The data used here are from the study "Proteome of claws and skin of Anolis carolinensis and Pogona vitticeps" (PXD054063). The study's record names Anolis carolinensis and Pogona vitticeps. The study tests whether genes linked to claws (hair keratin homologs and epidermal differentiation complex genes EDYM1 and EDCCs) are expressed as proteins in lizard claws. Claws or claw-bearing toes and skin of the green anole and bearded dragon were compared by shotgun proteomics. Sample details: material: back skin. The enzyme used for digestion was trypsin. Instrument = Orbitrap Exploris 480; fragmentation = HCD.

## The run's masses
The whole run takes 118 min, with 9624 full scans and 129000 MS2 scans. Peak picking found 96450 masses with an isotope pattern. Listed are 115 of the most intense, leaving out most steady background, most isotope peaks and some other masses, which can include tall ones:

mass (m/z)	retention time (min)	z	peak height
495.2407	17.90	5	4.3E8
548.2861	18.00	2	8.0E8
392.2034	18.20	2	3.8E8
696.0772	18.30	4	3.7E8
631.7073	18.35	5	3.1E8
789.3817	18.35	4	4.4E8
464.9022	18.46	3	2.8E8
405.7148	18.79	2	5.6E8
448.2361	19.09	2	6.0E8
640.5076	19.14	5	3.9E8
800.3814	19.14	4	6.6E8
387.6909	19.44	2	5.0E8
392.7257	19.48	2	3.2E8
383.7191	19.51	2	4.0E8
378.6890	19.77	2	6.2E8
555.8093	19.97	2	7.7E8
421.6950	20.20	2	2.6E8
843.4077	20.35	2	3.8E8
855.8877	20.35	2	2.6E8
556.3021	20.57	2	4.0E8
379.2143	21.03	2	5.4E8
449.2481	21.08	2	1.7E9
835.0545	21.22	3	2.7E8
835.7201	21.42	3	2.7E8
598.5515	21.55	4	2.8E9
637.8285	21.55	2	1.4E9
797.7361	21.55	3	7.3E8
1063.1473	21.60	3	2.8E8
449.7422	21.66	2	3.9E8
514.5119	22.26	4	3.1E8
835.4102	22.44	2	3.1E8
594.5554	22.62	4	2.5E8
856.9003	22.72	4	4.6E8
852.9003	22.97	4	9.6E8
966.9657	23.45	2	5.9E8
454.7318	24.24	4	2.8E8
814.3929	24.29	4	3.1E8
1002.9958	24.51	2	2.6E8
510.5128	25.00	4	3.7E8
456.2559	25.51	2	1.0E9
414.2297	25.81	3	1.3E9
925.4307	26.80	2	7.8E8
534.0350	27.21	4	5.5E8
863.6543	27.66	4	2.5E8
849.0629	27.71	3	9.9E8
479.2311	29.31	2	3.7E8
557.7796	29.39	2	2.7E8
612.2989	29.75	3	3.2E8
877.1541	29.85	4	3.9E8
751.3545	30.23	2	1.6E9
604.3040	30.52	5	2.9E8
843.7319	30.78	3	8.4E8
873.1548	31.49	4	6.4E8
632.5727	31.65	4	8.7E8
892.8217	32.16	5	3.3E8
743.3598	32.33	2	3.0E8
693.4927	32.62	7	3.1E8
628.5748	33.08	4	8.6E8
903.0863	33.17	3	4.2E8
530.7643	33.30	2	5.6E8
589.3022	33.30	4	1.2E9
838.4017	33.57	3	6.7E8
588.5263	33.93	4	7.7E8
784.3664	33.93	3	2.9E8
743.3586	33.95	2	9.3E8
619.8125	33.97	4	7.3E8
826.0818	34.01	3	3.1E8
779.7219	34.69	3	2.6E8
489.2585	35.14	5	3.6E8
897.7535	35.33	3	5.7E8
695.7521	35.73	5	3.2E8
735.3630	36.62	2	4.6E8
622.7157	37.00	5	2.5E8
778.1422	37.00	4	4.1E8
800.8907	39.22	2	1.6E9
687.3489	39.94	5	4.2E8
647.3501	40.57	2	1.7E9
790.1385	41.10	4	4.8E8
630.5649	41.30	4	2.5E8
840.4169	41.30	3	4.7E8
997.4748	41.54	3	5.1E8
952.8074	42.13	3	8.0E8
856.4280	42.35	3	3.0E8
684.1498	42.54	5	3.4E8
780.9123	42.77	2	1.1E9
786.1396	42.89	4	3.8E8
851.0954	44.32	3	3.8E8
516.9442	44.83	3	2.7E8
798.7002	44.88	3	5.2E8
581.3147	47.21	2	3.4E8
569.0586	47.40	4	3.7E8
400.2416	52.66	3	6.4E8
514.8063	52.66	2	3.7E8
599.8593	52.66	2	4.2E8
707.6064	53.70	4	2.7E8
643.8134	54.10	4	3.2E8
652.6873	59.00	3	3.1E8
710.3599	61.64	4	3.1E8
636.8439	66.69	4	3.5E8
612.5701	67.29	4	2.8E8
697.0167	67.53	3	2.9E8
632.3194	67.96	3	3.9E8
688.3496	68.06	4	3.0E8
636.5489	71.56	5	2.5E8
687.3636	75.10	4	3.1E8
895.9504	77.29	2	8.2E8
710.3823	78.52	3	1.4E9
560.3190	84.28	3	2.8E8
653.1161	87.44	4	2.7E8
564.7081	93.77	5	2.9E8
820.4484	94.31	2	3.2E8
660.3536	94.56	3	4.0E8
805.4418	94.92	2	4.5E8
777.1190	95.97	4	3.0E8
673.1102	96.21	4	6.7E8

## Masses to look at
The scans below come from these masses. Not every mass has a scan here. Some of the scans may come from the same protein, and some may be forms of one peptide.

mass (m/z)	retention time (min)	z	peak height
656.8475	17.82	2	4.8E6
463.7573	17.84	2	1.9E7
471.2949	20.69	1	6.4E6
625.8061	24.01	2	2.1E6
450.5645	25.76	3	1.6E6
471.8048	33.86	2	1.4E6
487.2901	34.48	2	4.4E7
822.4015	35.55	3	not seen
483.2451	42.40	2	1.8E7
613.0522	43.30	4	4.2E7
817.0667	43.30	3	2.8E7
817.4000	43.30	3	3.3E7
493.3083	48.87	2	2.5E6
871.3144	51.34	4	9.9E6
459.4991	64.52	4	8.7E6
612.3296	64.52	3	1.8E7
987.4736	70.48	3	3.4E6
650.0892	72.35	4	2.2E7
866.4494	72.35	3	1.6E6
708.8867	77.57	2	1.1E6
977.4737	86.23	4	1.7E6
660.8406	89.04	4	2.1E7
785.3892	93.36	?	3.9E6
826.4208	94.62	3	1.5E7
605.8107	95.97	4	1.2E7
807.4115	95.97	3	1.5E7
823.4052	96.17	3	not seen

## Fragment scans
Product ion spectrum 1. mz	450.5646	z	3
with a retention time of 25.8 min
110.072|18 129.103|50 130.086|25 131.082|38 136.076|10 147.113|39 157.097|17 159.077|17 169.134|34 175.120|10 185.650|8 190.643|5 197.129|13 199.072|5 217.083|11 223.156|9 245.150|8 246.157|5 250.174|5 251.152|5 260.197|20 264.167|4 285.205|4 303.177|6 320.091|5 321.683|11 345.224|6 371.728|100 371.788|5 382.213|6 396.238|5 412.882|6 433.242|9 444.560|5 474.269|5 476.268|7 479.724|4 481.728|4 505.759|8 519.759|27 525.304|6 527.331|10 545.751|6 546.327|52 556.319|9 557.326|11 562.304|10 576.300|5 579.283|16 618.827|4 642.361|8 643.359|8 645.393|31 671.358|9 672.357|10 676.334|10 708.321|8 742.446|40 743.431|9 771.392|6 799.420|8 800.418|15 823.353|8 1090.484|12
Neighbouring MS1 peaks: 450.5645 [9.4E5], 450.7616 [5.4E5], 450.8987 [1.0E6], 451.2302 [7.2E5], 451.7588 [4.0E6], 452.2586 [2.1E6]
Leading candidate: RKLEDECSELK (confidence 0.99)
Explained peaks: 129.103 is y1-H2O | 130.086 is y1-NH3 | 147.113 is y1 | 190.643 is b3-H2O(2+) | 260.197 is y2 | 264.167 is b4(2+) | 285.205 is b2 | 320.091 is internal ECS | 321.683 is b5(2+) | 444.560 is p-H2O(3+) | 476.268 is y4 | 527.331 is b4 | 545.751 is b9(2+) | 579.283 is y5 | 642.361 is b5 | 708.321 is y6 | 771.392 is b6 | 823.353 is y7 | 1090.484 is b9

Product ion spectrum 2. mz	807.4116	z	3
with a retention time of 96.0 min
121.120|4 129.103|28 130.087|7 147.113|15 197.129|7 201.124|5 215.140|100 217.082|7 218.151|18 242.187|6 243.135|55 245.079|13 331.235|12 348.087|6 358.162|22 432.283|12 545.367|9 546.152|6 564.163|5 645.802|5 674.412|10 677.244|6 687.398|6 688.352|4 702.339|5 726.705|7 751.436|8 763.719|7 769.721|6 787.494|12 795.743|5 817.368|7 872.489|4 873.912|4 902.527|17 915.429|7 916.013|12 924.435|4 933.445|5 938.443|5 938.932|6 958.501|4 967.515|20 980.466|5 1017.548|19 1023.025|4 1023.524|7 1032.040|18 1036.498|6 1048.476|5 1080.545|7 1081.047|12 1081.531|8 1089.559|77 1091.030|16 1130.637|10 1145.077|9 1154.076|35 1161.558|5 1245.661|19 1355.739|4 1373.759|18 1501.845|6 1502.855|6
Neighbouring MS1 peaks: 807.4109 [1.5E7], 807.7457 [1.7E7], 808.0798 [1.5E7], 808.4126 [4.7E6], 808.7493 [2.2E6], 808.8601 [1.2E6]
Leading candidate: LEDECSELKKDIDDLELTLAK (confidence 0.50); alternatively LEDECSELKKDIDDLEITLAK (confidence 0.50)
Explained peaks for the leading candidate: 129.103 is y1-H2O | 130.087 is y1-NH3 | 147.113 is y1 | 201.124 is y2-NH3 | 215.140 is a2 | 217.082 is internal SE | 218.151 is y2 | 242.187 is internal LK | 243.135 is b2 | 245.079 is internal ED | 331.235 is y3 | 348.087 is internal DEC | 358.162 is b3 | 432.283 is y4 | 545.367 is y5 | 645.802 is b11(2+) | 674.412 is y6 | 677.244 is b6 | 702.339 is b12(2+) | 726.705 is y19(3+) | 751.436 is y13(2+) | 769.721 is y20(3+) | 787.494 is y7 | 817.368 is b14(2+) | 872.489 is y15(2+) | 873.912 is b15(2+) | 902.527 is y8 | 916.013 is y16(2+) | 938.443 is b16(2+) | 958.501 is y17-H2O(2+) | 967.515 is y17(2+) | 1017.548 is y9 | 1023.025 is y18-H2O(2+) | 1023.524 is y18-NH3(2+) | 1032.040 is y18(2+) | 1036.498 is b18-H2O(2+) | 1080.545 is y19-H2O(2+) | 1081.047 is y19-NH3(2+) | 1089.559 is y19(2+) | 1130.637 is y10 | 1145.077 is y20-H2O(2+) | 1154.076 is y20(2+) | 1245.661 is y11 | 1355.739 is y12-H2O | 1373.759 is y12 | 1501.845 is y13 | 1502.855 is y13 13C

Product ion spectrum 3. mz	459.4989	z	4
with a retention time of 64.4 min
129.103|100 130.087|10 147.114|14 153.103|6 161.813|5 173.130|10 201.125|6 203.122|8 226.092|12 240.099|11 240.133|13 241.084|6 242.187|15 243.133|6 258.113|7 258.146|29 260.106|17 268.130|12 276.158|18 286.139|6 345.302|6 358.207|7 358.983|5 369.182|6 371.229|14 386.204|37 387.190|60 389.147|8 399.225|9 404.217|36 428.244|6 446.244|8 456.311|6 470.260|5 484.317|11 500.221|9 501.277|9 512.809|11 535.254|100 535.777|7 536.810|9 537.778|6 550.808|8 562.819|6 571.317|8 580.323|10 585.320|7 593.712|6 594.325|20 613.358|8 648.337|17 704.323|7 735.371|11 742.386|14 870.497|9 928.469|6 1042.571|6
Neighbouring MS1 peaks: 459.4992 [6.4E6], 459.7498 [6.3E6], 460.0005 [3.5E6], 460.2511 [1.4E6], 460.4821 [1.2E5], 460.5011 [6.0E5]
Leading candidate: LKEIEEKMVSLMQEK (confidence 0.99)
Explained peaks: 129.103 is y1-H2O | 130.087 is y1-NH3 | 147.114 is y1 | 173.130 is internal SL-CO | 201.125 is internal SL | 242.187 is b2 | 243.133 is internal EI | 258.146 is y2-H2O | 260.106 is internal MQ | 268.130 is y4(2+) | 276.158 is y2 | 371.229 is b3 | 386.204 is y3-H2O | 387.190 is y3-NH3 | 404.217 is y3 | 446.244 is internal KMVS | 484.317 is b4 | 501.277 is b8(2+) | 535.254 is y4 | 550.808 is b9(2+) | 585.320 is b10-H2O(2+) | 594.325 is b10(2+) | 613.358 is b5 | 648.337 is y5 | 735.371 is y6 | 742.386 is b6 | 870.497 is b7

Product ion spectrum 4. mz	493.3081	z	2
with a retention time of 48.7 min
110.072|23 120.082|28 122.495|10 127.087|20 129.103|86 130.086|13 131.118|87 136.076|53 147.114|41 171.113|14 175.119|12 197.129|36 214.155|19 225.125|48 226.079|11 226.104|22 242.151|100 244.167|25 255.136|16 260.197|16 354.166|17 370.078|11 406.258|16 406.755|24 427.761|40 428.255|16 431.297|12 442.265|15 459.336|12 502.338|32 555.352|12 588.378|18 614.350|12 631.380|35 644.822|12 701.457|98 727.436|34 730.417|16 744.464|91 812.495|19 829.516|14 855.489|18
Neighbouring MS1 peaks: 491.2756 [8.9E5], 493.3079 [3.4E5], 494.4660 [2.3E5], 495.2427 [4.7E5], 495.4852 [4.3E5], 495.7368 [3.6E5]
Leading candidate: IQLEAK(+43.01)IK (confidence 0.90)
Explained peaks: 129.103 is y1-H2O | 130.086 is y1-NH3 | 147.114 is y1 | 214.155 is a2 | 225.125 is b2-NH3 | 242.151 is b2 | 260.197 is y2 | 427.761 is y7-H2O(2+) | 428.255 is y7-NH3(2+) | 431.297 is y3 | 502.338 is y4 | 614.350 is y5-NH3 | 631.380 is y5 | 727.436 is y6-NH3 | 744.464 is y6

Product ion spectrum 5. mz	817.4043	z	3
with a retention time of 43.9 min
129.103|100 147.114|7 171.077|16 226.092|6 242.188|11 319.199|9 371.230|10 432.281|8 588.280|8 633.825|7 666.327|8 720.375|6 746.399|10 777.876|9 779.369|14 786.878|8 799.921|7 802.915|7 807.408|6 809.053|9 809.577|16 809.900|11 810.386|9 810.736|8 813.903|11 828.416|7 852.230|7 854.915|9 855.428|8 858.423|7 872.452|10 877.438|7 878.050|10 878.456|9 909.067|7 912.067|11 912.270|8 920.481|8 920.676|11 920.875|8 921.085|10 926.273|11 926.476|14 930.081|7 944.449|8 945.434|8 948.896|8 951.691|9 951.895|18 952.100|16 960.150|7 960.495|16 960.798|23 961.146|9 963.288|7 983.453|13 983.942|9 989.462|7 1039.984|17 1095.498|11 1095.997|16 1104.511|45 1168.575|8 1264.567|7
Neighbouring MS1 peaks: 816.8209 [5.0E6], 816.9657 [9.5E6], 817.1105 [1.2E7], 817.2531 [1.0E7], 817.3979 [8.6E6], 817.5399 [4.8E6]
Leading candidate: IKELTERAEDEEEMNAELTAK isolated at M+1 (confidence 0.90)
Explained peaks: 129.103 is y1-H2O | 147.114 is y1 | 242.188 is b2 | 319.199 is y3 | 371.230 is b3 | 432.281 is y4 | 746.399 is y7 | 777.876 is b13-H2O(2+) | 779.369 is y20(3+) | 786.878 is b13(2+) | 877.438 is y8 | 983.453 is y17(2+) | 989.462 is y9-NH3 | 1039.984 is y18(2+) | 1095.498 is y19-H2O(2+) | 1095.997 is y19-NH3(2+) | 1104.511 is y19(2+) | 1168.575 is b10-NH3 | 1264.567 is y11

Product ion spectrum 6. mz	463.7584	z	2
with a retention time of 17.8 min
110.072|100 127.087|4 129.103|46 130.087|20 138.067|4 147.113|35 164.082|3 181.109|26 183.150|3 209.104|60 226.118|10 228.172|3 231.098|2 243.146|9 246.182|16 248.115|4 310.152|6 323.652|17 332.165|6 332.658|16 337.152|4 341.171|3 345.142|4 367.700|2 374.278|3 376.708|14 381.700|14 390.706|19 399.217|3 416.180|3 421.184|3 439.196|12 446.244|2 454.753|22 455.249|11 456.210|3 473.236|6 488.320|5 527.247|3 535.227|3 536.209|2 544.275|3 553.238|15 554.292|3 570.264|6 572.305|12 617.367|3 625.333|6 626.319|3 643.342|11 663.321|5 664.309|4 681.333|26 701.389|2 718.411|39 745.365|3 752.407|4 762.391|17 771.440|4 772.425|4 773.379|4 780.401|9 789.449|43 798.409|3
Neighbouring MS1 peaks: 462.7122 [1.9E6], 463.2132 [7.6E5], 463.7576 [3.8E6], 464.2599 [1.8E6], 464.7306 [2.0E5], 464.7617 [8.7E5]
Leading candidate: HATENKVK (confidence 0.99)
Explained peaks: 110.072 is immonium H | 129.103 is y1-H2O | 130.087 is y1-NH3 | 147.113 is y1 | 181.109 is a2 | 209.104 is b2 | 228.172 is y2-H2O | 231.098 is internal TE | 243.146 is internal NK | 246.182 is y2 | 310.152 is b3 | 332.165 is b6-H2O(2+) | 332.658 is b6-NH3(2+) | 341.171 is b6(2+) | 345.142 is internal TEN | 374.278 is y3 | 381.700 is b7-H2O(2+) | 390.706 is b7(2+) | 416.180 is internal ATEN | 421.184 is b4-H2O | 439.196 is b4 | 454.753 is p-H2O(2+) | 455.249 is p-NH3(2+) | 473.236 is internal TENK | 488.320 is y4 | 535.227 is b5-H2O | 536.209 is b5-NH3 | 553.238 is b5 | 617.367 is y5 | 663.321 is b6-H2O | 664.309 is b6-NH3 | 681.333 is b6 | 701.389 is y6-NH3 | 718.411 is y6 | 752.407 is a7 | 762.391 is b7-H2O | 771.440 is y7-H2O | 772.425 is y7-NH3 | 780.401 is b7 | 789.449 is y7

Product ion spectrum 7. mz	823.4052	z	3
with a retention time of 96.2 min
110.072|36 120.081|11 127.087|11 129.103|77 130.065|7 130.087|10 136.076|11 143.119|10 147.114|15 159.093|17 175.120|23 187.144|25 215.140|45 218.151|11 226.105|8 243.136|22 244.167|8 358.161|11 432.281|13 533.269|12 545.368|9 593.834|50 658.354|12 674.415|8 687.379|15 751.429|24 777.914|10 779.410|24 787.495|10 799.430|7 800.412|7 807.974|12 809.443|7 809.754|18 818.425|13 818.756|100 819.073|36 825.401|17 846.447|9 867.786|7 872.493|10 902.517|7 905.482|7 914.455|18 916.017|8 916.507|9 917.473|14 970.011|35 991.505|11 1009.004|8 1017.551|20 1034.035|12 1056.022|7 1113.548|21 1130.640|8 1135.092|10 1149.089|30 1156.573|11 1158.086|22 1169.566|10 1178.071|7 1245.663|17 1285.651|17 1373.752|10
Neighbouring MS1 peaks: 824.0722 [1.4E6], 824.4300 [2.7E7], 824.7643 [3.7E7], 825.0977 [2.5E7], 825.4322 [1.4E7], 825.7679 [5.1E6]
Leading candidate: LEDEC(+47.98)SELKKDIDDLELTLAK (confidence 0.45); alternatively LEDEC(+47.98)SELKKDIDDLEITLAK (confidence 0.45)
Explained peaks for the leading candidate: 129.103 is y1-H2O | 130.087 is y1-NH3 | 147.114 is y1 | 215.140 is a2 | 218.151 is y2 | 243.136 is b2 | 358.161 is b3 | 432.281 is y4 | 545.368 is y5 | 674.415 is y6 | 687.379 is y12(2+) | 751.429 is y13(2+) | 787.495 is y7 | 807.974 is y14(2+) | 872.493 is y15(2+) | 902.517 is y8 | 916.017 is y16(2+) | 991.505 is y17(2+) | 1017.551 is y9 | 1056.022 is y18(2+) | 1113.548 is y19(2+) | 1130.640 is y10 | 1169.566 is y20-NH3(2+) | 1178.071 is y20(2+) | 1245.663 is y11 | 1373.752 is y12

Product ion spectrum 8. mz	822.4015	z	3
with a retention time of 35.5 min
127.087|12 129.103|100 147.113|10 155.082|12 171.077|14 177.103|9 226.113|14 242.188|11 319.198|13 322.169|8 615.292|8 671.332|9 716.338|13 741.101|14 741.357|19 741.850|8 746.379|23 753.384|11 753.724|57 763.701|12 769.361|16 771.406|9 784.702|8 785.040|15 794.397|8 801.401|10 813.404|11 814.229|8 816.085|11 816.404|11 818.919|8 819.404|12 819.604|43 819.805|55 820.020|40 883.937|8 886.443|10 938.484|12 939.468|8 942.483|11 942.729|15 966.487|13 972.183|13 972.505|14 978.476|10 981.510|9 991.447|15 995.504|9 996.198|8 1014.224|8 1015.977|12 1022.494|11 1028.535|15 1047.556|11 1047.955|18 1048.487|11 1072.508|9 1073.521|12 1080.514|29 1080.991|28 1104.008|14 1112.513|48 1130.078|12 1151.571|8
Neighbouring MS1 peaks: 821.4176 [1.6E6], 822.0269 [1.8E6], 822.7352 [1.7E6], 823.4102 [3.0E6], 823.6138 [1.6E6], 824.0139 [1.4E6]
Leading candidate: IKELTERAEDEEEM(+15.99)NAELTAK (confidence 0.90)
Explained peaks: 129.103 is y1-H2O | 147.113 is y1 | 242.188 is b2 | 319.198 is y3 | 784.702 is y20(3+) | 785.040 is y20(3+) 13C | 816.404 is p-H2O(3+) | 991.447 is y17(2+) | 1022.494 is y9 | 1080.514 is y19-CH4SO(2+) | 1104.008 is y19-NH3(2+) | 1112.513 is y19(2+)

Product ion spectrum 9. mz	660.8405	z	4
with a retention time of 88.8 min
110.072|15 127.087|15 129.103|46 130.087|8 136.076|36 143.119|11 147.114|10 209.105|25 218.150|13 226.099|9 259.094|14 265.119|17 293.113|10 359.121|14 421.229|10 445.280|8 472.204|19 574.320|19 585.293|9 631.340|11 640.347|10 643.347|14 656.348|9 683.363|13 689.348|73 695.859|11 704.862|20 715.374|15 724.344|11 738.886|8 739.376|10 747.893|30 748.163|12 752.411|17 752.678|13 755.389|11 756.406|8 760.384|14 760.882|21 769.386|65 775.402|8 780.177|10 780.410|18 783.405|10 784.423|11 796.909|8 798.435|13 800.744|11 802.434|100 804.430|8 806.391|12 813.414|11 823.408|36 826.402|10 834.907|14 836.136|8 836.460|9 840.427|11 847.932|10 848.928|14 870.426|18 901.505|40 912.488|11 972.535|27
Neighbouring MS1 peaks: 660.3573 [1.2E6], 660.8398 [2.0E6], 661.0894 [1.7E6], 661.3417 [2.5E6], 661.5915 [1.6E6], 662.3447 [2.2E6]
Leading candidate: HATENK(+43.01)VKNLTEEMAVLDENIAK (confidence 0.80); alternatively HATENKVK(+43.01)NLTEEMAVLDENIAK (confidence 0.05)
Explained peaks for the leading candidate: 110.072 is immonium H | 129.103 is y1-H2O | 130.087 is y1-NH3 | 147.114 is y1 | 209.105 is b2 | 218.150 is y2 | 259.094 is internal EE | 359.121 is internal DEN | 445.280 is y4 | 472.204 is internal LDEN | 574.320 is y5 | 631.340 is b11-H2O(2+) | 640.347 is b11(2+) | 656.348 is p-H2O(4+) | 689.348 is y6 | 695.859 is b12-H2O(2+) | 704.862 is b12(2+) | 724.344 is b6 | 760.384 is b13-H2O(2+) | 760.882 is b13-NH3(2+) | 769.386 is b13(2+) | 784.423 is y7-H2O | 802.434 is y7 | 806.391 is b7-NH3 | 823.408 is b7 | 826.402 is b14-NH3(2+) | 834.907 is b14(2+) | 870.426 is b15(2+) | 901.505 is y8 | 972.535 is y9

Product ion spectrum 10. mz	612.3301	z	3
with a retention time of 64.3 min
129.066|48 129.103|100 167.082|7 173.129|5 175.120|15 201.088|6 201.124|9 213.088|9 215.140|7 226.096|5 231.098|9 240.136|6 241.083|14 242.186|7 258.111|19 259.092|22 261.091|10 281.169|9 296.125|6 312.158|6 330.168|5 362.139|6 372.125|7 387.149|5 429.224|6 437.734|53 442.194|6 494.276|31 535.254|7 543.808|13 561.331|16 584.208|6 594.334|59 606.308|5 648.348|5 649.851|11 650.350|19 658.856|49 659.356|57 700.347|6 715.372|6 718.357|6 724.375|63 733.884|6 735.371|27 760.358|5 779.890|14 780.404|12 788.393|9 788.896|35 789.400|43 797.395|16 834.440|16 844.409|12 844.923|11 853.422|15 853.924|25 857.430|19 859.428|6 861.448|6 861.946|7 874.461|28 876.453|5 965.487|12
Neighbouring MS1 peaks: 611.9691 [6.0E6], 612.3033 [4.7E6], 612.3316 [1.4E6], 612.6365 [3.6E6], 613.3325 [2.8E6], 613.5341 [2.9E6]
The same neutral mass as scan 3, at another charge and at about the same time. Shared peaks include that scan's b2, y4, y5 and y6.
Leading candidate: LKEIEEKMVSLMQEK (confidence 0.99)
Explained peaks: 129.103 is y1-H2O | 242.186 is b2 | 535.254 is y4 | 648.348 is y5 | 718.357 is y6-NH3 | 724.375 is b6-H2O | 735.371 is y6 | 780.404 is b13(2+) | 788.393 is y13-H2O(2+) | 788.896 is y13-NH3(2+) | 789.400 is y13-NH3(2+) 13C | 797.395 is y13(2+) | 834.440 is y7 | 844.923 is b14(2+) | 861.448 is y14(2+) | 861.946 is y14(2+) 13C | 965.487 is y8

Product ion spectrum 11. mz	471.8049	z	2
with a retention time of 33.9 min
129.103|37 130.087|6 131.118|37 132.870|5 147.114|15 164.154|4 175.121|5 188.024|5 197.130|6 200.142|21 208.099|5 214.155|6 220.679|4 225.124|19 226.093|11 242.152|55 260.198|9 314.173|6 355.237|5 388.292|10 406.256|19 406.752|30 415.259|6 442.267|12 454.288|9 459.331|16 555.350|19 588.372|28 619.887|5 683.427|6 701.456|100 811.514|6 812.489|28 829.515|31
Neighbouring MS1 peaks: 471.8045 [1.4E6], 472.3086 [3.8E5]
Relative to scan 4, this peptide measures about 43.01 Da lighter. The peaks in common include that scan's b2, y1 and y2. Moved by the same mass: that scan's y3 to 388.292, y4 to 459.331, y5 to 588.372, y6 to 701.456.
Leading candidate: IQLEAKIK (confidence 0.99)
Explained peaks: 129.103 is y1-H2O | 130.087 is y1-NH3 | 147.114 is y1 | 200.142 is internal AK | 214.155 is a2 | 225.124 is b2-NH3 | 242.152 is b2 | 260.198 is y2 | 314.173 is internal LEA | 355.237 is b3 | 388.292 is y3 | 406.256 is y7-H2O(2+) | 406.752 is y7-NH3(2+) | 415.259 is y7(2+) | 442.267 is internal LEAK | 459.331 is y4 | 588.372 is y5 | 701.456 is y6 | 811.514 is y7-H2O | 812.489 is y7-NH3 | 829.515 is y7

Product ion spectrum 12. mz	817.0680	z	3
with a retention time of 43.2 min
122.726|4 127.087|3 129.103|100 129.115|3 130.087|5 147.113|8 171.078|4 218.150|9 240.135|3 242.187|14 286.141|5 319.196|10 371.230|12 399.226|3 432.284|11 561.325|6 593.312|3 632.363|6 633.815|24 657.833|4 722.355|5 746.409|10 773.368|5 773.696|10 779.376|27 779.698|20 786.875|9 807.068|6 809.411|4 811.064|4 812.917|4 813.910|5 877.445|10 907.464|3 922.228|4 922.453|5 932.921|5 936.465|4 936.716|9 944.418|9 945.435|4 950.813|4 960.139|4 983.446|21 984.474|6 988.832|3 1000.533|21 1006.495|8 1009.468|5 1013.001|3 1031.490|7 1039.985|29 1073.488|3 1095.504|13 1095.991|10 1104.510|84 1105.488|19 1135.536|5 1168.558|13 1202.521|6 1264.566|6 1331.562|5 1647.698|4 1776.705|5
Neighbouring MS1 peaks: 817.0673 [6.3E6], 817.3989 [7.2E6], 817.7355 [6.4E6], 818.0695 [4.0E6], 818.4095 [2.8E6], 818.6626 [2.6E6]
Against scan 8, this peptide measures about 16.00 Da lighter. Recurring here: that scan's b2, y1 and y3. Shifted by that mass, divided by the ion's charge: scan 8's y9 to 1006.495, y17(2+) to 983.446, y19(2+) to 1104.510, y20(3+) to 779.376.
Leading candidate: IKELTERAEDEEEMNAELTAK (confidence 0.99)
Explained peaks: 129.103 is y1-H2O | 129.115 is immonium R | 130.087 is y1-NH3 | 147.113 is y1 | 218.150 is y2 | 242.187 is b2 | 319.196 is y3 | 371.230 is b3 | 432.284 is y4 | 561.325 is y5 | 593.312 is b10(2+) | 632.363 is y6 | 657.833 is b11(2+) | 722.355 is b12(2+) | 746.409 is y7 | 779.376 is y20(3+) | 786.875 is b13(2+) | 811.064 is p-H2O(3+) | 877.445 is y8 | 932.921 is y16(2+) | 983.446 is y17(2+) | 1006.495 is y9 | 1009.468 is b17(2+) | 1039.985 is y18(2+) | 1095.504 is y19-H2O(2+) | 1095.991 is y19-NH3(2+) | 1104.510 is y19(2+) | 1135.536 is y10 | 1168.558 is y20(2+) | 1264.566 is y11

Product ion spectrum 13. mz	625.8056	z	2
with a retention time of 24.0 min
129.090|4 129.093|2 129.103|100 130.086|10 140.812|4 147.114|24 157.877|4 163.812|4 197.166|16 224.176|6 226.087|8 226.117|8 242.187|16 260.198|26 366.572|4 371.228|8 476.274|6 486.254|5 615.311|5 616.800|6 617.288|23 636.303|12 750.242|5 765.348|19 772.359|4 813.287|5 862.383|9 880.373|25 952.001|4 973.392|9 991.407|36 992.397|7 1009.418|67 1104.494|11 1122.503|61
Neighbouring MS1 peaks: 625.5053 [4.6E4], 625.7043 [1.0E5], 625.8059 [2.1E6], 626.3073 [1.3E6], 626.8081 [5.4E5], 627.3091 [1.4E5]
Relative to scan 1, this peptide measures about 99.08 Da lighter. Shared peaks include scan 1's y1, y2 and y4. Shifted by that mass: that scan's b9 to 991.407 (b8 here).
Leading candidate: KLEDEC(+57.02)SELK (confidence 0.99)
Explained peaks: 129.103 is y1-H2O | 130.086 is y1-NH3 | 147.114 is y1 | 224.176 is b2-H2O | 242.187 is b2 | 260.198 is y2 | 371.228 is b3 | 476.274 is y4 | 486.254 is b4 | 616.800 is p-H2O(2+) | 617.288 is p-NH3(2+) | 636.303 is y5 | 765.348 is y6 | 880.373 is y7 | 973.392 is b8-H2O | 991.407 is b8 | 992.397 is y8-NH3 | 1009.418 is y8 | 1104.494 is b9 | 1122.503 is y9

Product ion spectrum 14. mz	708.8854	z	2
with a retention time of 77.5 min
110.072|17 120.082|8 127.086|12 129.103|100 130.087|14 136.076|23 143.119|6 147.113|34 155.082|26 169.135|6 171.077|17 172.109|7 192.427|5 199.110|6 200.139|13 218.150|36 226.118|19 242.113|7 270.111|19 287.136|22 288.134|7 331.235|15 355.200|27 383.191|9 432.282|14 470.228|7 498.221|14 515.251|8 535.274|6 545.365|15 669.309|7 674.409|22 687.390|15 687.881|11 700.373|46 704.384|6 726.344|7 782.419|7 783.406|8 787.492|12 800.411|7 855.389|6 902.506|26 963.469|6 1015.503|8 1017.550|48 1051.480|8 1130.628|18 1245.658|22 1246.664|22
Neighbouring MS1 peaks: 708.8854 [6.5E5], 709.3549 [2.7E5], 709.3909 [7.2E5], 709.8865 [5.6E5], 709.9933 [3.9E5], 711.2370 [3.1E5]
Leading candidate: (+43.01)-KDIDDLELTLAK (confidence 0.45); alternatively (+43.01)-KDIDDLEITLAK (confidence 0.45)
Explained peaks for the leading candidate: 129.103 is y1-H2O | 130.087 is y1-NH3 | 147.113 is y1 | 172.109 is b1 | 200.139 is y2-H2O | 218.150 is y2 | 270.111 is b2-NH3 | 287.136 is b2 | 331.235 is y3 | 383.191 is b3-NH3 | 432.282 is y4 | 498.221 is b4-NH3 | 515.251 is b4 | 545.365 is y5 | 674.409 is y6 | 700.373 is p-NH3(2+) | 787.492 is y7 | 1017.550 is y9 | 1130.628 is y10 | 1245.658 is y11 | 1246.664 is y11 13C

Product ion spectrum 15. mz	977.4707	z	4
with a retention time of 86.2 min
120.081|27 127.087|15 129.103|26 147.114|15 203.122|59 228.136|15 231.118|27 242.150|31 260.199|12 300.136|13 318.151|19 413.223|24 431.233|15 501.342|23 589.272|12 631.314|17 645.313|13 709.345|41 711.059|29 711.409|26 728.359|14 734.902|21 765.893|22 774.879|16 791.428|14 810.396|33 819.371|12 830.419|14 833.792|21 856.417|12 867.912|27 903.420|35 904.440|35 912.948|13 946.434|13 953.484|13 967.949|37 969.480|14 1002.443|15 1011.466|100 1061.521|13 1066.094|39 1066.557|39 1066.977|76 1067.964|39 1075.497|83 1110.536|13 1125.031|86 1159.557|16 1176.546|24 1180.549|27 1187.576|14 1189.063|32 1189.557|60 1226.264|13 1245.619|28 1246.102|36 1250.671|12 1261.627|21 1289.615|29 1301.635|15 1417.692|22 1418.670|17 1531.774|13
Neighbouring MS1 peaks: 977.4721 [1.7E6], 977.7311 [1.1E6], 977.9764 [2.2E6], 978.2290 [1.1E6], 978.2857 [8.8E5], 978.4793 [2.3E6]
Leading candidate: MVSLMQEKNDLQLQVQSEADATADAEERC(+57.02)DQLIK (confidence 0.99)
Explained peaks: 129.103 is y1-H2O | 147.114 is y1 | 203.122 is a2 | 228.136 is internal QV | 231.118 is b2 | 242.150 is internal LQ | 260.199 is y2 | 300.136 is b3-H2O | 318.151 is b3 | 413.223 is b4-H2O | 431.233 is b4 | 501.342 is y4 | 631.314 is y10(2+) | 645.313 is b11(2+) | 709.345 is b12(2+) | 765.893 is b13(2+) | 774.879 is y13(2+) | 810.396 is y14(2+) | 819.371 is b7 | 867.912 is y15(2+) | 903.420 is y16(2+) | 967.949 is y17(2+) | 1011.466 is y18(2+) | 1061.521 is b9 | 1066.977 is y19-NH3(2+) | 1075.497 is y19(2+) | 1125.031 is y20(2+) | 1159.557 is y30(3+) | 1176.546 is b10 | 1180.549 is y21-NH3(2+) | 1189.063 is y21(2+) | 1189.557 is y21(2+) 13C | 1226.264 is y32(3+) | 1245.619 is y22(2+) | 1261.627 is y10 | 1289.615 is b11 | 1417.692 is b12

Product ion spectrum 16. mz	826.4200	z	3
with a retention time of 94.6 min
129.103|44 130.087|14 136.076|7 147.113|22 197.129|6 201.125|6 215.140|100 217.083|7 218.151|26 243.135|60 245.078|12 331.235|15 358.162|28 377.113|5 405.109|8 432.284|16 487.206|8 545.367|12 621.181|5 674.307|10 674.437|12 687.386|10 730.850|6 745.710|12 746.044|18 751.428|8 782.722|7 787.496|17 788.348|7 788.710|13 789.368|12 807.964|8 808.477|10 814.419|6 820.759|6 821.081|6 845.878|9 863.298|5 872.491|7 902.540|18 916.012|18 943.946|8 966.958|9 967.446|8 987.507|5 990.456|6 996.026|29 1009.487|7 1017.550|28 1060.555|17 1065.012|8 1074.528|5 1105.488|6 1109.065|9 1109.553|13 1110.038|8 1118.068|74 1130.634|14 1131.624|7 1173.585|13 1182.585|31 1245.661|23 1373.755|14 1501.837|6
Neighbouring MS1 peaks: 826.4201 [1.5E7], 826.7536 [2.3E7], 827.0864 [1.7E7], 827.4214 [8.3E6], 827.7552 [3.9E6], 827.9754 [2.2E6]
Leading candidate: LEDEC(+57.02)SELKKDIDDLELTLAK (confidence 0.50); alternatively LEDEC(+57.02)SELKKDIDDLEITLAK (confidence 0.50)
Explained peaks for the leading candidate: 129.103 is y1-H2O | 130.087 is y1-NH3 | 147.113 is y1 | 201.125 is y2-NH3 | 215.140 is a2 | 217.083 is internal SE | 218.151 is y2 | 243.135 is b2 | 245.078 is internal ED | 331.235 is y3 | 358.162 is b3 | 377.113 is internal EC(+57.02)S | 405.109 is internal DEC(+57.02) | 432.284 is y4 | 487.206 is b4 | 545.367 is y5 | 674.307 is b11(2+) | 687.386 is y12(2+) | 730.850 is b12(2+) | 745.710 is y19(3+) | 746.044 is y19(3+) 13C | 751.428 is y13(2+) | 787.496 is y7 | 807.964 is y14(2+) | 845.878 is b14(2+) | 872.491 is y15(2+) | 916.012 is y16(2+) | 966.958 is b16(2+) | 987.507 is y17-NH3(2+) | 996.026 is y17(2+) | 1017.550 is y9 | 1060.555 is y18(2+) | 1065.012 is b18-H2O(2+) | 1109.065 is y19-H2O(2+) | 1109.553 is y19-NH3(2+) | 1118.068 is y19(2+) | 1130.634 is y10 | 1173.585 is y20-H2O(2+) | 1182.585 is y20(2+) | 1245.661 is y11 | 1373.755 is y12 | 1501.837 is y13

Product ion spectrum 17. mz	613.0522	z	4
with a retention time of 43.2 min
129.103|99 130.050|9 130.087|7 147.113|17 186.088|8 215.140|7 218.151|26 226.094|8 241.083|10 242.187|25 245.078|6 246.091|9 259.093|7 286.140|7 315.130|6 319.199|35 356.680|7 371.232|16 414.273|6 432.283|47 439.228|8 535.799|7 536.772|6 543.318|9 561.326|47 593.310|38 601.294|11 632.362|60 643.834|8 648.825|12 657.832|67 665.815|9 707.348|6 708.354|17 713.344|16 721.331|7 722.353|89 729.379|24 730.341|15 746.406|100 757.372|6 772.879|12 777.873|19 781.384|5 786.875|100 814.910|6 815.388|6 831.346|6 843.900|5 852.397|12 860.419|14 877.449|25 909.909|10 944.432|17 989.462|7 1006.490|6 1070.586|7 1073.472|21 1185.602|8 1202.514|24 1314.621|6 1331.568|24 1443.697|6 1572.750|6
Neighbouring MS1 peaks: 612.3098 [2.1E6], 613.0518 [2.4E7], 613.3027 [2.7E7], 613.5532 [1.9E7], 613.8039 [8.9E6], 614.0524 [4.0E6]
The same neutral mass as scan 12, in a different charge state and at about the same time. Recurring here: that scan's y2, y3, y4, y5, y6, y7, y8 and y9.
Leading candidate: IKELTERAEDEEEMNAELTAK (confidence 0.99)
Explained peaks: 129.103 is y1-H2O | 130.087 is y1-NH3 | 147.113 is y1 | 186.088 is internal NA | 215.140 is internal LT | 218.151 is y2 | 241.083 is internal EE-H2O | 242.187 is b2 | 245.078 is internal ED | 246.091 is internal MN | 259.093 is internal EE | 315.130 is internal NAE | 319.199 is y3 | 371.232 is b3 | 414.273 is y4-H2O | 432.283 is y4 | 439.228 is y8(2+) | 535.799 is b9(2+) | 543.318 is y5-H2O | 561.326 is y5 | 593.310 is b10(2+) | 632.362 is y6 | 648.825 is b11-H2O(2+) | 657.832 is b11(2+) | 713.344 is b12-H2O(2+) | 722.353 is b12(2+) | 729.379 is y7-NH3 | 746.406 is y7 | 777.873 is b13-H2O(2+) | 786.875 is b13(2+) | 852.397 is b14(2+) | 860.419 is y8-NH3 | 877.449 is y8 | 989.462 is y9-NH3 | 1006.490 is y9 | 1070.586 is b9 | 1443.697 is b12 | 1572.750 is b13

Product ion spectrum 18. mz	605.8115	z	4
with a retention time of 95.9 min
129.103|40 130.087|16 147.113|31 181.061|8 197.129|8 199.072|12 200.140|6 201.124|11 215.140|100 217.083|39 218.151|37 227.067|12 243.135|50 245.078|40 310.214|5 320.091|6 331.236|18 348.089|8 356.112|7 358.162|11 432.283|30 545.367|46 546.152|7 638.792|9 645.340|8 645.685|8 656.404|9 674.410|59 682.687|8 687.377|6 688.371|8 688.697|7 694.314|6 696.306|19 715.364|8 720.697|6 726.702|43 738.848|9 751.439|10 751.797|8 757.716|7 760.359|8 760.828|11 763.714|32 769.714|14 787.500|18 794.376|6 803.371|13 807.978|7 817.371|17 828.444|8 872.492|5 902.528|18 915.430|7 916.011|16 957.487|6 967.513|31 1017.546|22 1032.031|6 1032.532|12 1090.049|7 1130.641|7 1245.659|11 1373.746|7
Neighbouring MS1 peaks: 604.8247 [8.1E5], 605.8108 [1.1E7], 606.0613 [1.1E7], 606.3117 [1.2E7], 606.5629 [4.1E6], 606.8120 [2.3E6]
Leading candidate: LEDECSELKKDIDDLELTLAK (confidence 0.50); alternatively LEDECSELKKDIDDLEITLAK (confidence 0.50)
Explained peaks for the leading candidate: 129.103 is y1-H2O | 130.087 is y1-NH3 | 147.113 is y1 | 199.072 is internal SE-H2O | 200.140 is y2-H2O | 201.124 is y2-NH3 | 215.140 is a2 | 217.083 is internal SE | 218.151 is y2 | 227.067 is internal ED-H2O | 243.135 is b2 | 245.078 is internal ED | 320.091 is internal ECS | 331.236 is y3 | 348.089 is internal DEC | 358.162 is b3 | 432.283 is y4 | 545.367 is y5 | 645.340 is y17(3+) | 656.404 is y6-H2O | 674.410 is y6 | 687.377 is y12(2+) | 726.702 is y19(3+) | 751.439 is y13(2+) | 769.714 is y20(3+) | 787.500 is y7 | 807.978 is y14(2+) | 817.371 is b14(2+) | 872.492 is y15(2+) | 902.528 is y8 | 916.011 is y16(2+) | 967.513 is y17(2+) | 1017.546 is y9 | 1032.031 is y18(2+) | 1032.532 is y18(2+) 13C | 1130.641 is y10 | 1245.659 is y11 | 1373.746 is y12

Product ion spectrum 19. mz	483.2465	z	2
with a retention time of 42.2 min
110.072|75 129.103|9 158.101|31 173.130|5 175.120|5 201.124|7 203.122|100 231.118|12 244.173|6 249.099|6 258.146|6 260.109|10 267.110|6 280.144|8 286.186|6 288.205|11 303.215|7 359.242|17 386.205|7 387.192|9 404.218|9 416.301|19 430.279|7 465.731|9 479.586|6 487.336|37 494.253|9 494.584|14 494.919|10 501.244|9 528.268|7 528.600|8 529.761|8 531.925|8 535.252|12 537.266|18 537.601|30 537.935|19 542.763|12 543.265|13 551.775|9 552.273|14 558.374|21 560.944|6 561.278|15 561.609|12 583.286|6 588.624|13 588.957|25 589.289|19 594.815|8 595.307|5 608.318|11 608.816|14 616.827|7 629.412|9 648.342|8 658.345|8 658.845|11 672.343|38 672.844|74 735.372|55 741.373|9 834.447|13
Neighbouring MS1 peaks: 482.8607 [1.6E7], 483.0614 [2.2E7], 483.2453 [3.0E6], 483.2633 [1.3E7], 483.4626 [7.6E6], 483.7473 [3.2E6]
Against scan 3, this peptide measures about 869.49 Da lighter. Shared peaks include that scan's y3, y4, y5 and y6.
Leading candidate: MVSLMQEK (confidence 0.98)
Explained peaks: 129.103 is y1-H2O | 203.122 is a2 | 231.118 is b2 | 258.146 is y2-H2O | 386.205 is y3-H2O | 387.192 is y3-NH3 | 404.218 is y3 | 535.252 is y4 | 648.342 is y5 | 735.372 is y6 | 834.447 is y7

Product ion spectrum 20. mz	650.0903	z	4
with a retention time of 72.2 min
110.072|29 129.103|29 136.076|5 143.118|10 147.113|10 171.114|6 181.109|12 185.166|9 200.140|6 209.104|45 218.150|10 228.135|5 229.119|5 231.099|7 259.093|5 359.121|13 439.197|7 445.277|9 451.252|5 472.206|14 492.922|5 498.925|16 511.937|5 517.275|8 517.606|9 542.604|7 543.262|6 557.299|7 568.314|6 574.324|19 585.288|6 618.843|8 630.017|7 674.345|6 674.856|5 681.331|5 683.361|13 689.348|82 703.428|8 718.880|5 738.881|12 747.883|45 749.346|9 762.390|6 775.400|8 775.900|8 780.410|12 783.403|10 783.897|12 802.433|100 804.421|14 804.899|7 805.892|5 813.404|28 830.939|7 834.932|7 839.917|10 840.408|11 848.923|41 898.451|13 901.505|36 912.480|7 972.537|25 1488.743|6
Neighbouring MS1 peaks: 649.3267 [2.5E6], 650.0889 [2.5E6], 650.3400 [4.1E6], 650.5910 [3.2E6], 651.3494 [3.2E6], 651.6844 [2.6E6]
Against scan 6, the neutral mass is about 1670.83 Da heavier. The peaks in common include that scan's b2, b4, b6, b7 and y1.
Leading candidate: HATENKVKNLTEEMAVLDENIAK (confidence 0.99)
Explained peaks: 110.072 is immonium H | 129.103 is y1-H2O | 143.118 is internal AV-CO | 147.113 is y1 | 171.114 is internal AV | 181.109 is a2 | 200.140 is y2-H2O | 209.104 is b2 | 218.150 is y2 | 228.135 is internal NL | 229.119 is internal LD | 231.099 is internal TE | 259.093 is internal EE | 359.121 is internal DEN | 439.197 is b4 | 445.277 is y4 | 451.252 is y8(2+) | 472.206 is internal LDEN | 498.925 is b13(3+) | 542.604 is b14(3+) | 557.299 is y5-NH3 | 568.314 is b10(2+) | 574.324 is y5 | 618.843 is b11(2+) | 674.856 is b12-NH3(2+) | 681.331 is b6 | 683.361 is b12(2+) | 689.348 is y6 | 738.881 is b13-H2O(2+) | 747.883 is b13(2+) | 762.390 is b7-H2O | 780.410 is b7 | 802.433 is y7 | 804.899 is b14-NH3(2+) | 813.404 is b14(2+) | 839.917 is b15-H2O(2+) | 840.408 is b15-NH3(2+) | 848.923 is b15(2+) | 898.451 is b16(2+) | 901.505 is y8 | 972.537 is y9

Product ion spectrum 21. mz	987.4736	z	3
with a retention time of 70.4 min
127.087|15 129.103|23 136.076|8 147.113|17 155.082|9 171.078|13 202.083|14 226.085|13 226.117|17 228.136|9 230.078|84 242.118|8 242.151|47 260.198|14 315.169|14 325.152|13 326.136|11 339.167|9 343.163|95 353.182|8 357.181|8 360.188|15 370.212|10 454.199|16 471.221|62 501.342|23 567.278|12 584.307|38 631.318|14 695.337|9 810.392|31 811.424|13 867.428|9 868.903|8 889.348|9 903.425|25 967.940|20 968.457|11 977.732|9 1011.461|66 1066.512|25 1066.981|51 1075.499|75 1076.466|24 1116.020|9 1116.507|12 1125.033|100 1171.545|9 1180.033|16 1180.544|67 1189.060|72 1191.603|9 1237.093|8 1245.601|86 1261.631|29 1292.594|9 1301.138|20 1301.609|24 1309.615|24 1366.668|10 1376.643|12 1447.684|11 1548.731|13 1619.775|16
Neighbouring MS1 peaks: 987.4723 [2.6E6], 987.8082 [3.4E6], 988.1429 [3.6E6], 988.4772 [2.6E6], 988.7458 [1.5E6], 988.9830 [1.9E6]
Compared with scan 15, the neutral mass is about 946.45 Da lighter. Recurring here: scan 15's y14(2+), y16(2+), y17(2+), y18(2+), y19(2+), y20(2+), y21(2+) and y22(2+). Moved by the same mass: that scan's b11 to 343.163 (b3 here).
Leading candidate: NDLQLQVQSEADATADAEERC(+57.02)DQLIK (confidence 0.99)
Explained peaks: 129.103 is y1-H2O | 147.113 is y1 | 202.083 is a2 | 228.136 is internal QV | 230.078 is b2 | 242.151 is internal LQ | 260.198 is y2 | 315.169 is a3 | 325.152 is b3-H2O | 326.136 is b3-NH3 | 343.163 is b3 | 357.181 is internal DLQ | 370.212 is internal QLQ | 454.199 is b4-NH3 | 471.221 is b4 | 501.342 is y4 | 567.278 is b5-NH3 | 584.307 is b5 | 631.318 is y10(2+) | 695.337 is b6-NH3 | 810.392 is y14(2+) | 811.424 is b7 | 903.425 is y16(2+) | 967.940 is y17(2+) | 1011.461 is y18(2+) | 1066.981 is y19-NH3(2+) | 1075.499 is y19(2+) | 1116.020 is y20-H2O(2+) | 1116.507 is y20-NH3(2+) | 1125.033 is y20(2+) | 1180.033 is y21-H2O(2+) | 1180.544 is y21-NH3(2+) | 1189.060 is y21(2+) | 1237.093 is y22-NH3(2+) | 1245.601 is y22(2+) | 1261.631 is y10 | 1309.615 is y23(2+) | 1376.643 is y11 | 1447.684 is y12 | 1548.731 is y13 | 1619.775 is y14

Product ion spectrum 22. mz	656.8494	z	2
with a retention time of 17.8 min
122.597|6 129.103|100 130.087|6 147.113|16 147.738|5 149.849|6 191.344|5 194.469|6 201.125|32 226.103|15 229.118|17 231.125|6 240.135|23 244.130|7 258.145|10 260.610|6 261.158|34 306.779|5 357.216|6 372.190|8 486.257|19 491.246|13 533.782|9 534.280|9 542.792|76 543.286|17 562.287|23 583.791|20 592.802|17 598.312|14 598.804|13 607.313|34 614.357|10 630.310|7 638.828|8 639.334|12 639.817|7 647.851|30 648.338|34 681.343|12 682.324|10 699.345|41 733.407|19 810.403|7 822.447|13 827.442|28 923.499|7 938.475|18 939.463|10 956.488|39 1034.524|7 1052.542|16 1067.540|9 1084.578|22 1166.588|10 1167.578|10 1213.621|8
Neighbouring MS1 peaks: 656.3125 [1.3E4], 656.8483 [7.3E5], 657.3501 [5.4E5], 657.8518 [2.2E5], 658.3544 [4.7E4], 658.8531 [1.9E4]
Leading candidate: VEKEKHATENK (confidence 0.99)
Explained peaks: 129.103 is y1-H2O | 130.087 is y1-NH3 | 147.113 is y1 | 201.125 is a2 | 229.118 is b2 | 240.135 is internal EK-H2O | 244.130 is y2-NH3 | 258.145 is internal EK | 261.158 is y2 | 357.216 is b3 | 372.190 is y3-H2O | 486.257 is b4 | 491.246 is y4 | 533.782 is y9-H2O(2+) | 534.280 is y9-NH3(2+) | 542.792 is y9(2+) | 562.287 is y5 | 583.791 is b10(2+) | 598.312 is y10-H2O(2+) | 598.804 is y10-NH3(2+) | 607.313 is y10(2+) | 614.357 is b5 | 647.851 is p-H2O(2+) | 648.338 is p-NH3(2+) | 681.343 is y6-H2O | 682.324 is y6-NH3 | 699.345 is y6 | 733.407 is b6-H2O | 810.403 is y7-NH3 | 822.447 is b7 | 827.442 is y7 | 923.499 is b8 | 938.475 is y8-H2O | 939.463 is y8-NH3 | 956.488 is y8 | 1034.524 is b9-H2O | 1052.542 is b9 | 1067.540 is y9-NH3 | 1084.578 is y9 | 1166.588 is b10 | 1213.621 is y10

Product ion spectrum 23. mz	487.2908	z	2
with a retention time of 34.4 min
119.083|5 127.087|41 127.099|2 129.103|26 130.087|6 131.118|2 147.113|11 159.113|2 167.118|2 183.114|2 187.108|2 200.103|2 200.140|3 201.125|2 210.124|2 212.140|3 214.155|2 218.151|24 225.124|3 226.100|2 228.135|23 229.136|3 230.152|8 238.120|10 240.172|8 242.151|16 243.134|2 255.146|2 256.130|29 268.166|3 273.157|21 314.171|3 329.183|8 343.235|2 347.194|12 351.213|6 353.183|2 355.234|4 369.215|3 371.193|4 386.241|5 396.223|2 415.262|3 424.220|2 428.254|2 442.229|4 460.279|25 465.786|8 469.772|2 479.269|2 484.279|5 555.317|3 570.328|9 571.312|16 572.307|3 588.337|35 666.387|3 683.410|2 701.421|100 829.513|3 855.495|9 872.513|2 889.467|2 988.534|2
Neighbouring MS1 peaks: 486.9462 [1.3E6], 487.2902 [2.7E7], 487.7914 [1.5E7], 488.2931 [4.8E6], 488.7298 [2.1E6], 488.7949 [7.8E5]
Leading candidate: TK(+43.01)IQLEAK (confidence 0.90)
Explained peaks: 129.103 is y1-H2O | 130.087 is y1-NH3 | 147.113 is y1 | 200.140 is y2-H2O | 201.125 is y2-NH3 | 214.155 is internal IQ-CO | 218.151 is y2 | 225.124 is internal LE-H2O | 242.151 is internal IQ | 243.134 is internal LE | 255.146 is b2-H2O | 256.130 is b2-NH3 | 273.157 is b2 | 314.171 is internal LEA | 329.183 is y3-H2O | 347.194 is y3 | 351.213 is y6(2+) | 353.183 is internal QLE-H2O | 355.234 is internal IQL | 369.215 is b3-NH3 | 371.193 is internal QLE | 386.241 is b3 | 428.254 is y7-NH3(2+) | 442.229 is internal QLEA | 460.279 is y4 | 484.279 is internal IQLE | 570.328 is y5-H2O | 571.312 is y5-NH3 | 588.337 is y5 | 683.410 is y6-H2O | 701.421 is y6 | 855.495 is y7-NH3

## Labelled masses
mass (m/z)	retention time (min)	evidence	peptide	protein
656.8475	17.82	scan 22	VEKEKHATENK	Myosin-4-like (A0ABM5FMB9)
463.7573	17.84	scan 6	HATENKVK	Myosin-4-like (A0ABM5FMB9)
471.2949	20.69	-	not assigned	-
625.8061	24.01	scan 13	KLEDEC(+57.02)SELK	Myosin-4-like (A0ABM5FMB9)
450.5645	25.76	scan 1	RKLEDECSELK	Myosin-4-like (A0ABM5FMB9)
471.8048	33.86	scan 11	IQLEAKIK	Myosin-4-like (A0ABM5FMB9)
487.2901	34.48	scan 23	TK(+43.01)IQLEAK	Myosin-4-like (A0ABM5FMB9)
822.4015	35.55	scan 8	IKELTERAEDEEEM(+15.99)NAELTAK	Myosin-4-like (A0ABM5FMB9)
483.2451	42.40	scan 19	MVSLMQEK	Myosin-4-like (A0ABM5FMB9)
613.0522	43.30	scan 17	IKELTERAEDEEEMNAELTAK	Myosin-4-like (A0ABM5FMB9)
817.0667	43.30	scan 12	IKELTERAEDEEEMNAELTAK	Myosin-4-like (A0ABM5FMB9)
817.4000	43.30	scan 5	IKELTERAEDEEEMNAELTAK isolated at M+1	Myosin-4-like (A0ABM5FMB9)
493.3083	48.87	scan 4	IQLEAK(+43.01)IK	Myosin-4-like (A0ABM5FMB9)
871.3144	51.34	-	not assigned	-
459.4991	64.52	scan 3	LKEIEEKMVSLMQEK	Myosin-4-like (A0ABM5FMB9)
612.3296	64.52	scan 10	LKEIEEKMVSLMQEK	Myosin-4-like (A0ABM5FMB9)
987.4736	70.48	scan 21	NDLQLQVQSEADATADAEERC(+57.02)DQLIK	Myosin-4-like (A0ABM5FMB9)
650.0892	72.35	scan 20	HATENKVKNLTEEMAVLDENIAK	Myosin-4-like (A0ABM5FMB9)
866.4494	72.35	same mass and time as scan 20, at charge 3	HATENKVKNLTEEMAVLDENIAK	Myosin-4-like (A0ABM5FMB9)
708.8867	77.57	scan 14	(+43.01)-KDIDDLELTLAK (I or L uncertain)	Myosin-4-like (A0ABM5FMB9)
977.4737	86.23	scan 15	MVSLMQEKNDLQLQVQSEADATADAEERC(+57.02)DQLIK	Myosin-4-like (A0ABM5FMB9)
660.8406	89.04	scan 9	HATENK(+43.01)VKNLTEEMAVLDENIAK (site uncertain)	Myosin-4-like (A0ABM5FMB9)
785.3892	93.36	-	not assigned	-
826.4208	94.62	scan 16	LEDEC(+57.02)SELKKDIDDLELTLAK (I or L uncertain)	Myosin-4-like (A0ABM5FMB9)
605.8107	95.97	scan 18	LEDECSELKKDIDDLELTLAK (I or L uncertain)	Myosin-4-like (A0ABM5FMB9)
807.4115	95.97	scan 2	LEDECSELKKDIDDLELTLAK (I or L uncertain)	Myosin-4-like (A0ABM5FMB9)
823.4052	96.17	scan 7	LEDEC(+47.98)SELKKDIDDLELTLAK (I or L uncertain)	Myosin-4-like (A0ABM5FMB9)

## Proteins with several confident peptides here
- Scans 1, 2, 3, 4, 5, 6, 7, 8, 9, 10, 11, 12, 13, 14, 15, 16, 17, 18, 19, 20, 21, 22 and 23: 14 peptides of Myosin-4-like (LOC110075058, A0ABM5FMB9). These scans cover residues 871-940 and 942-992 of its 1936 residues.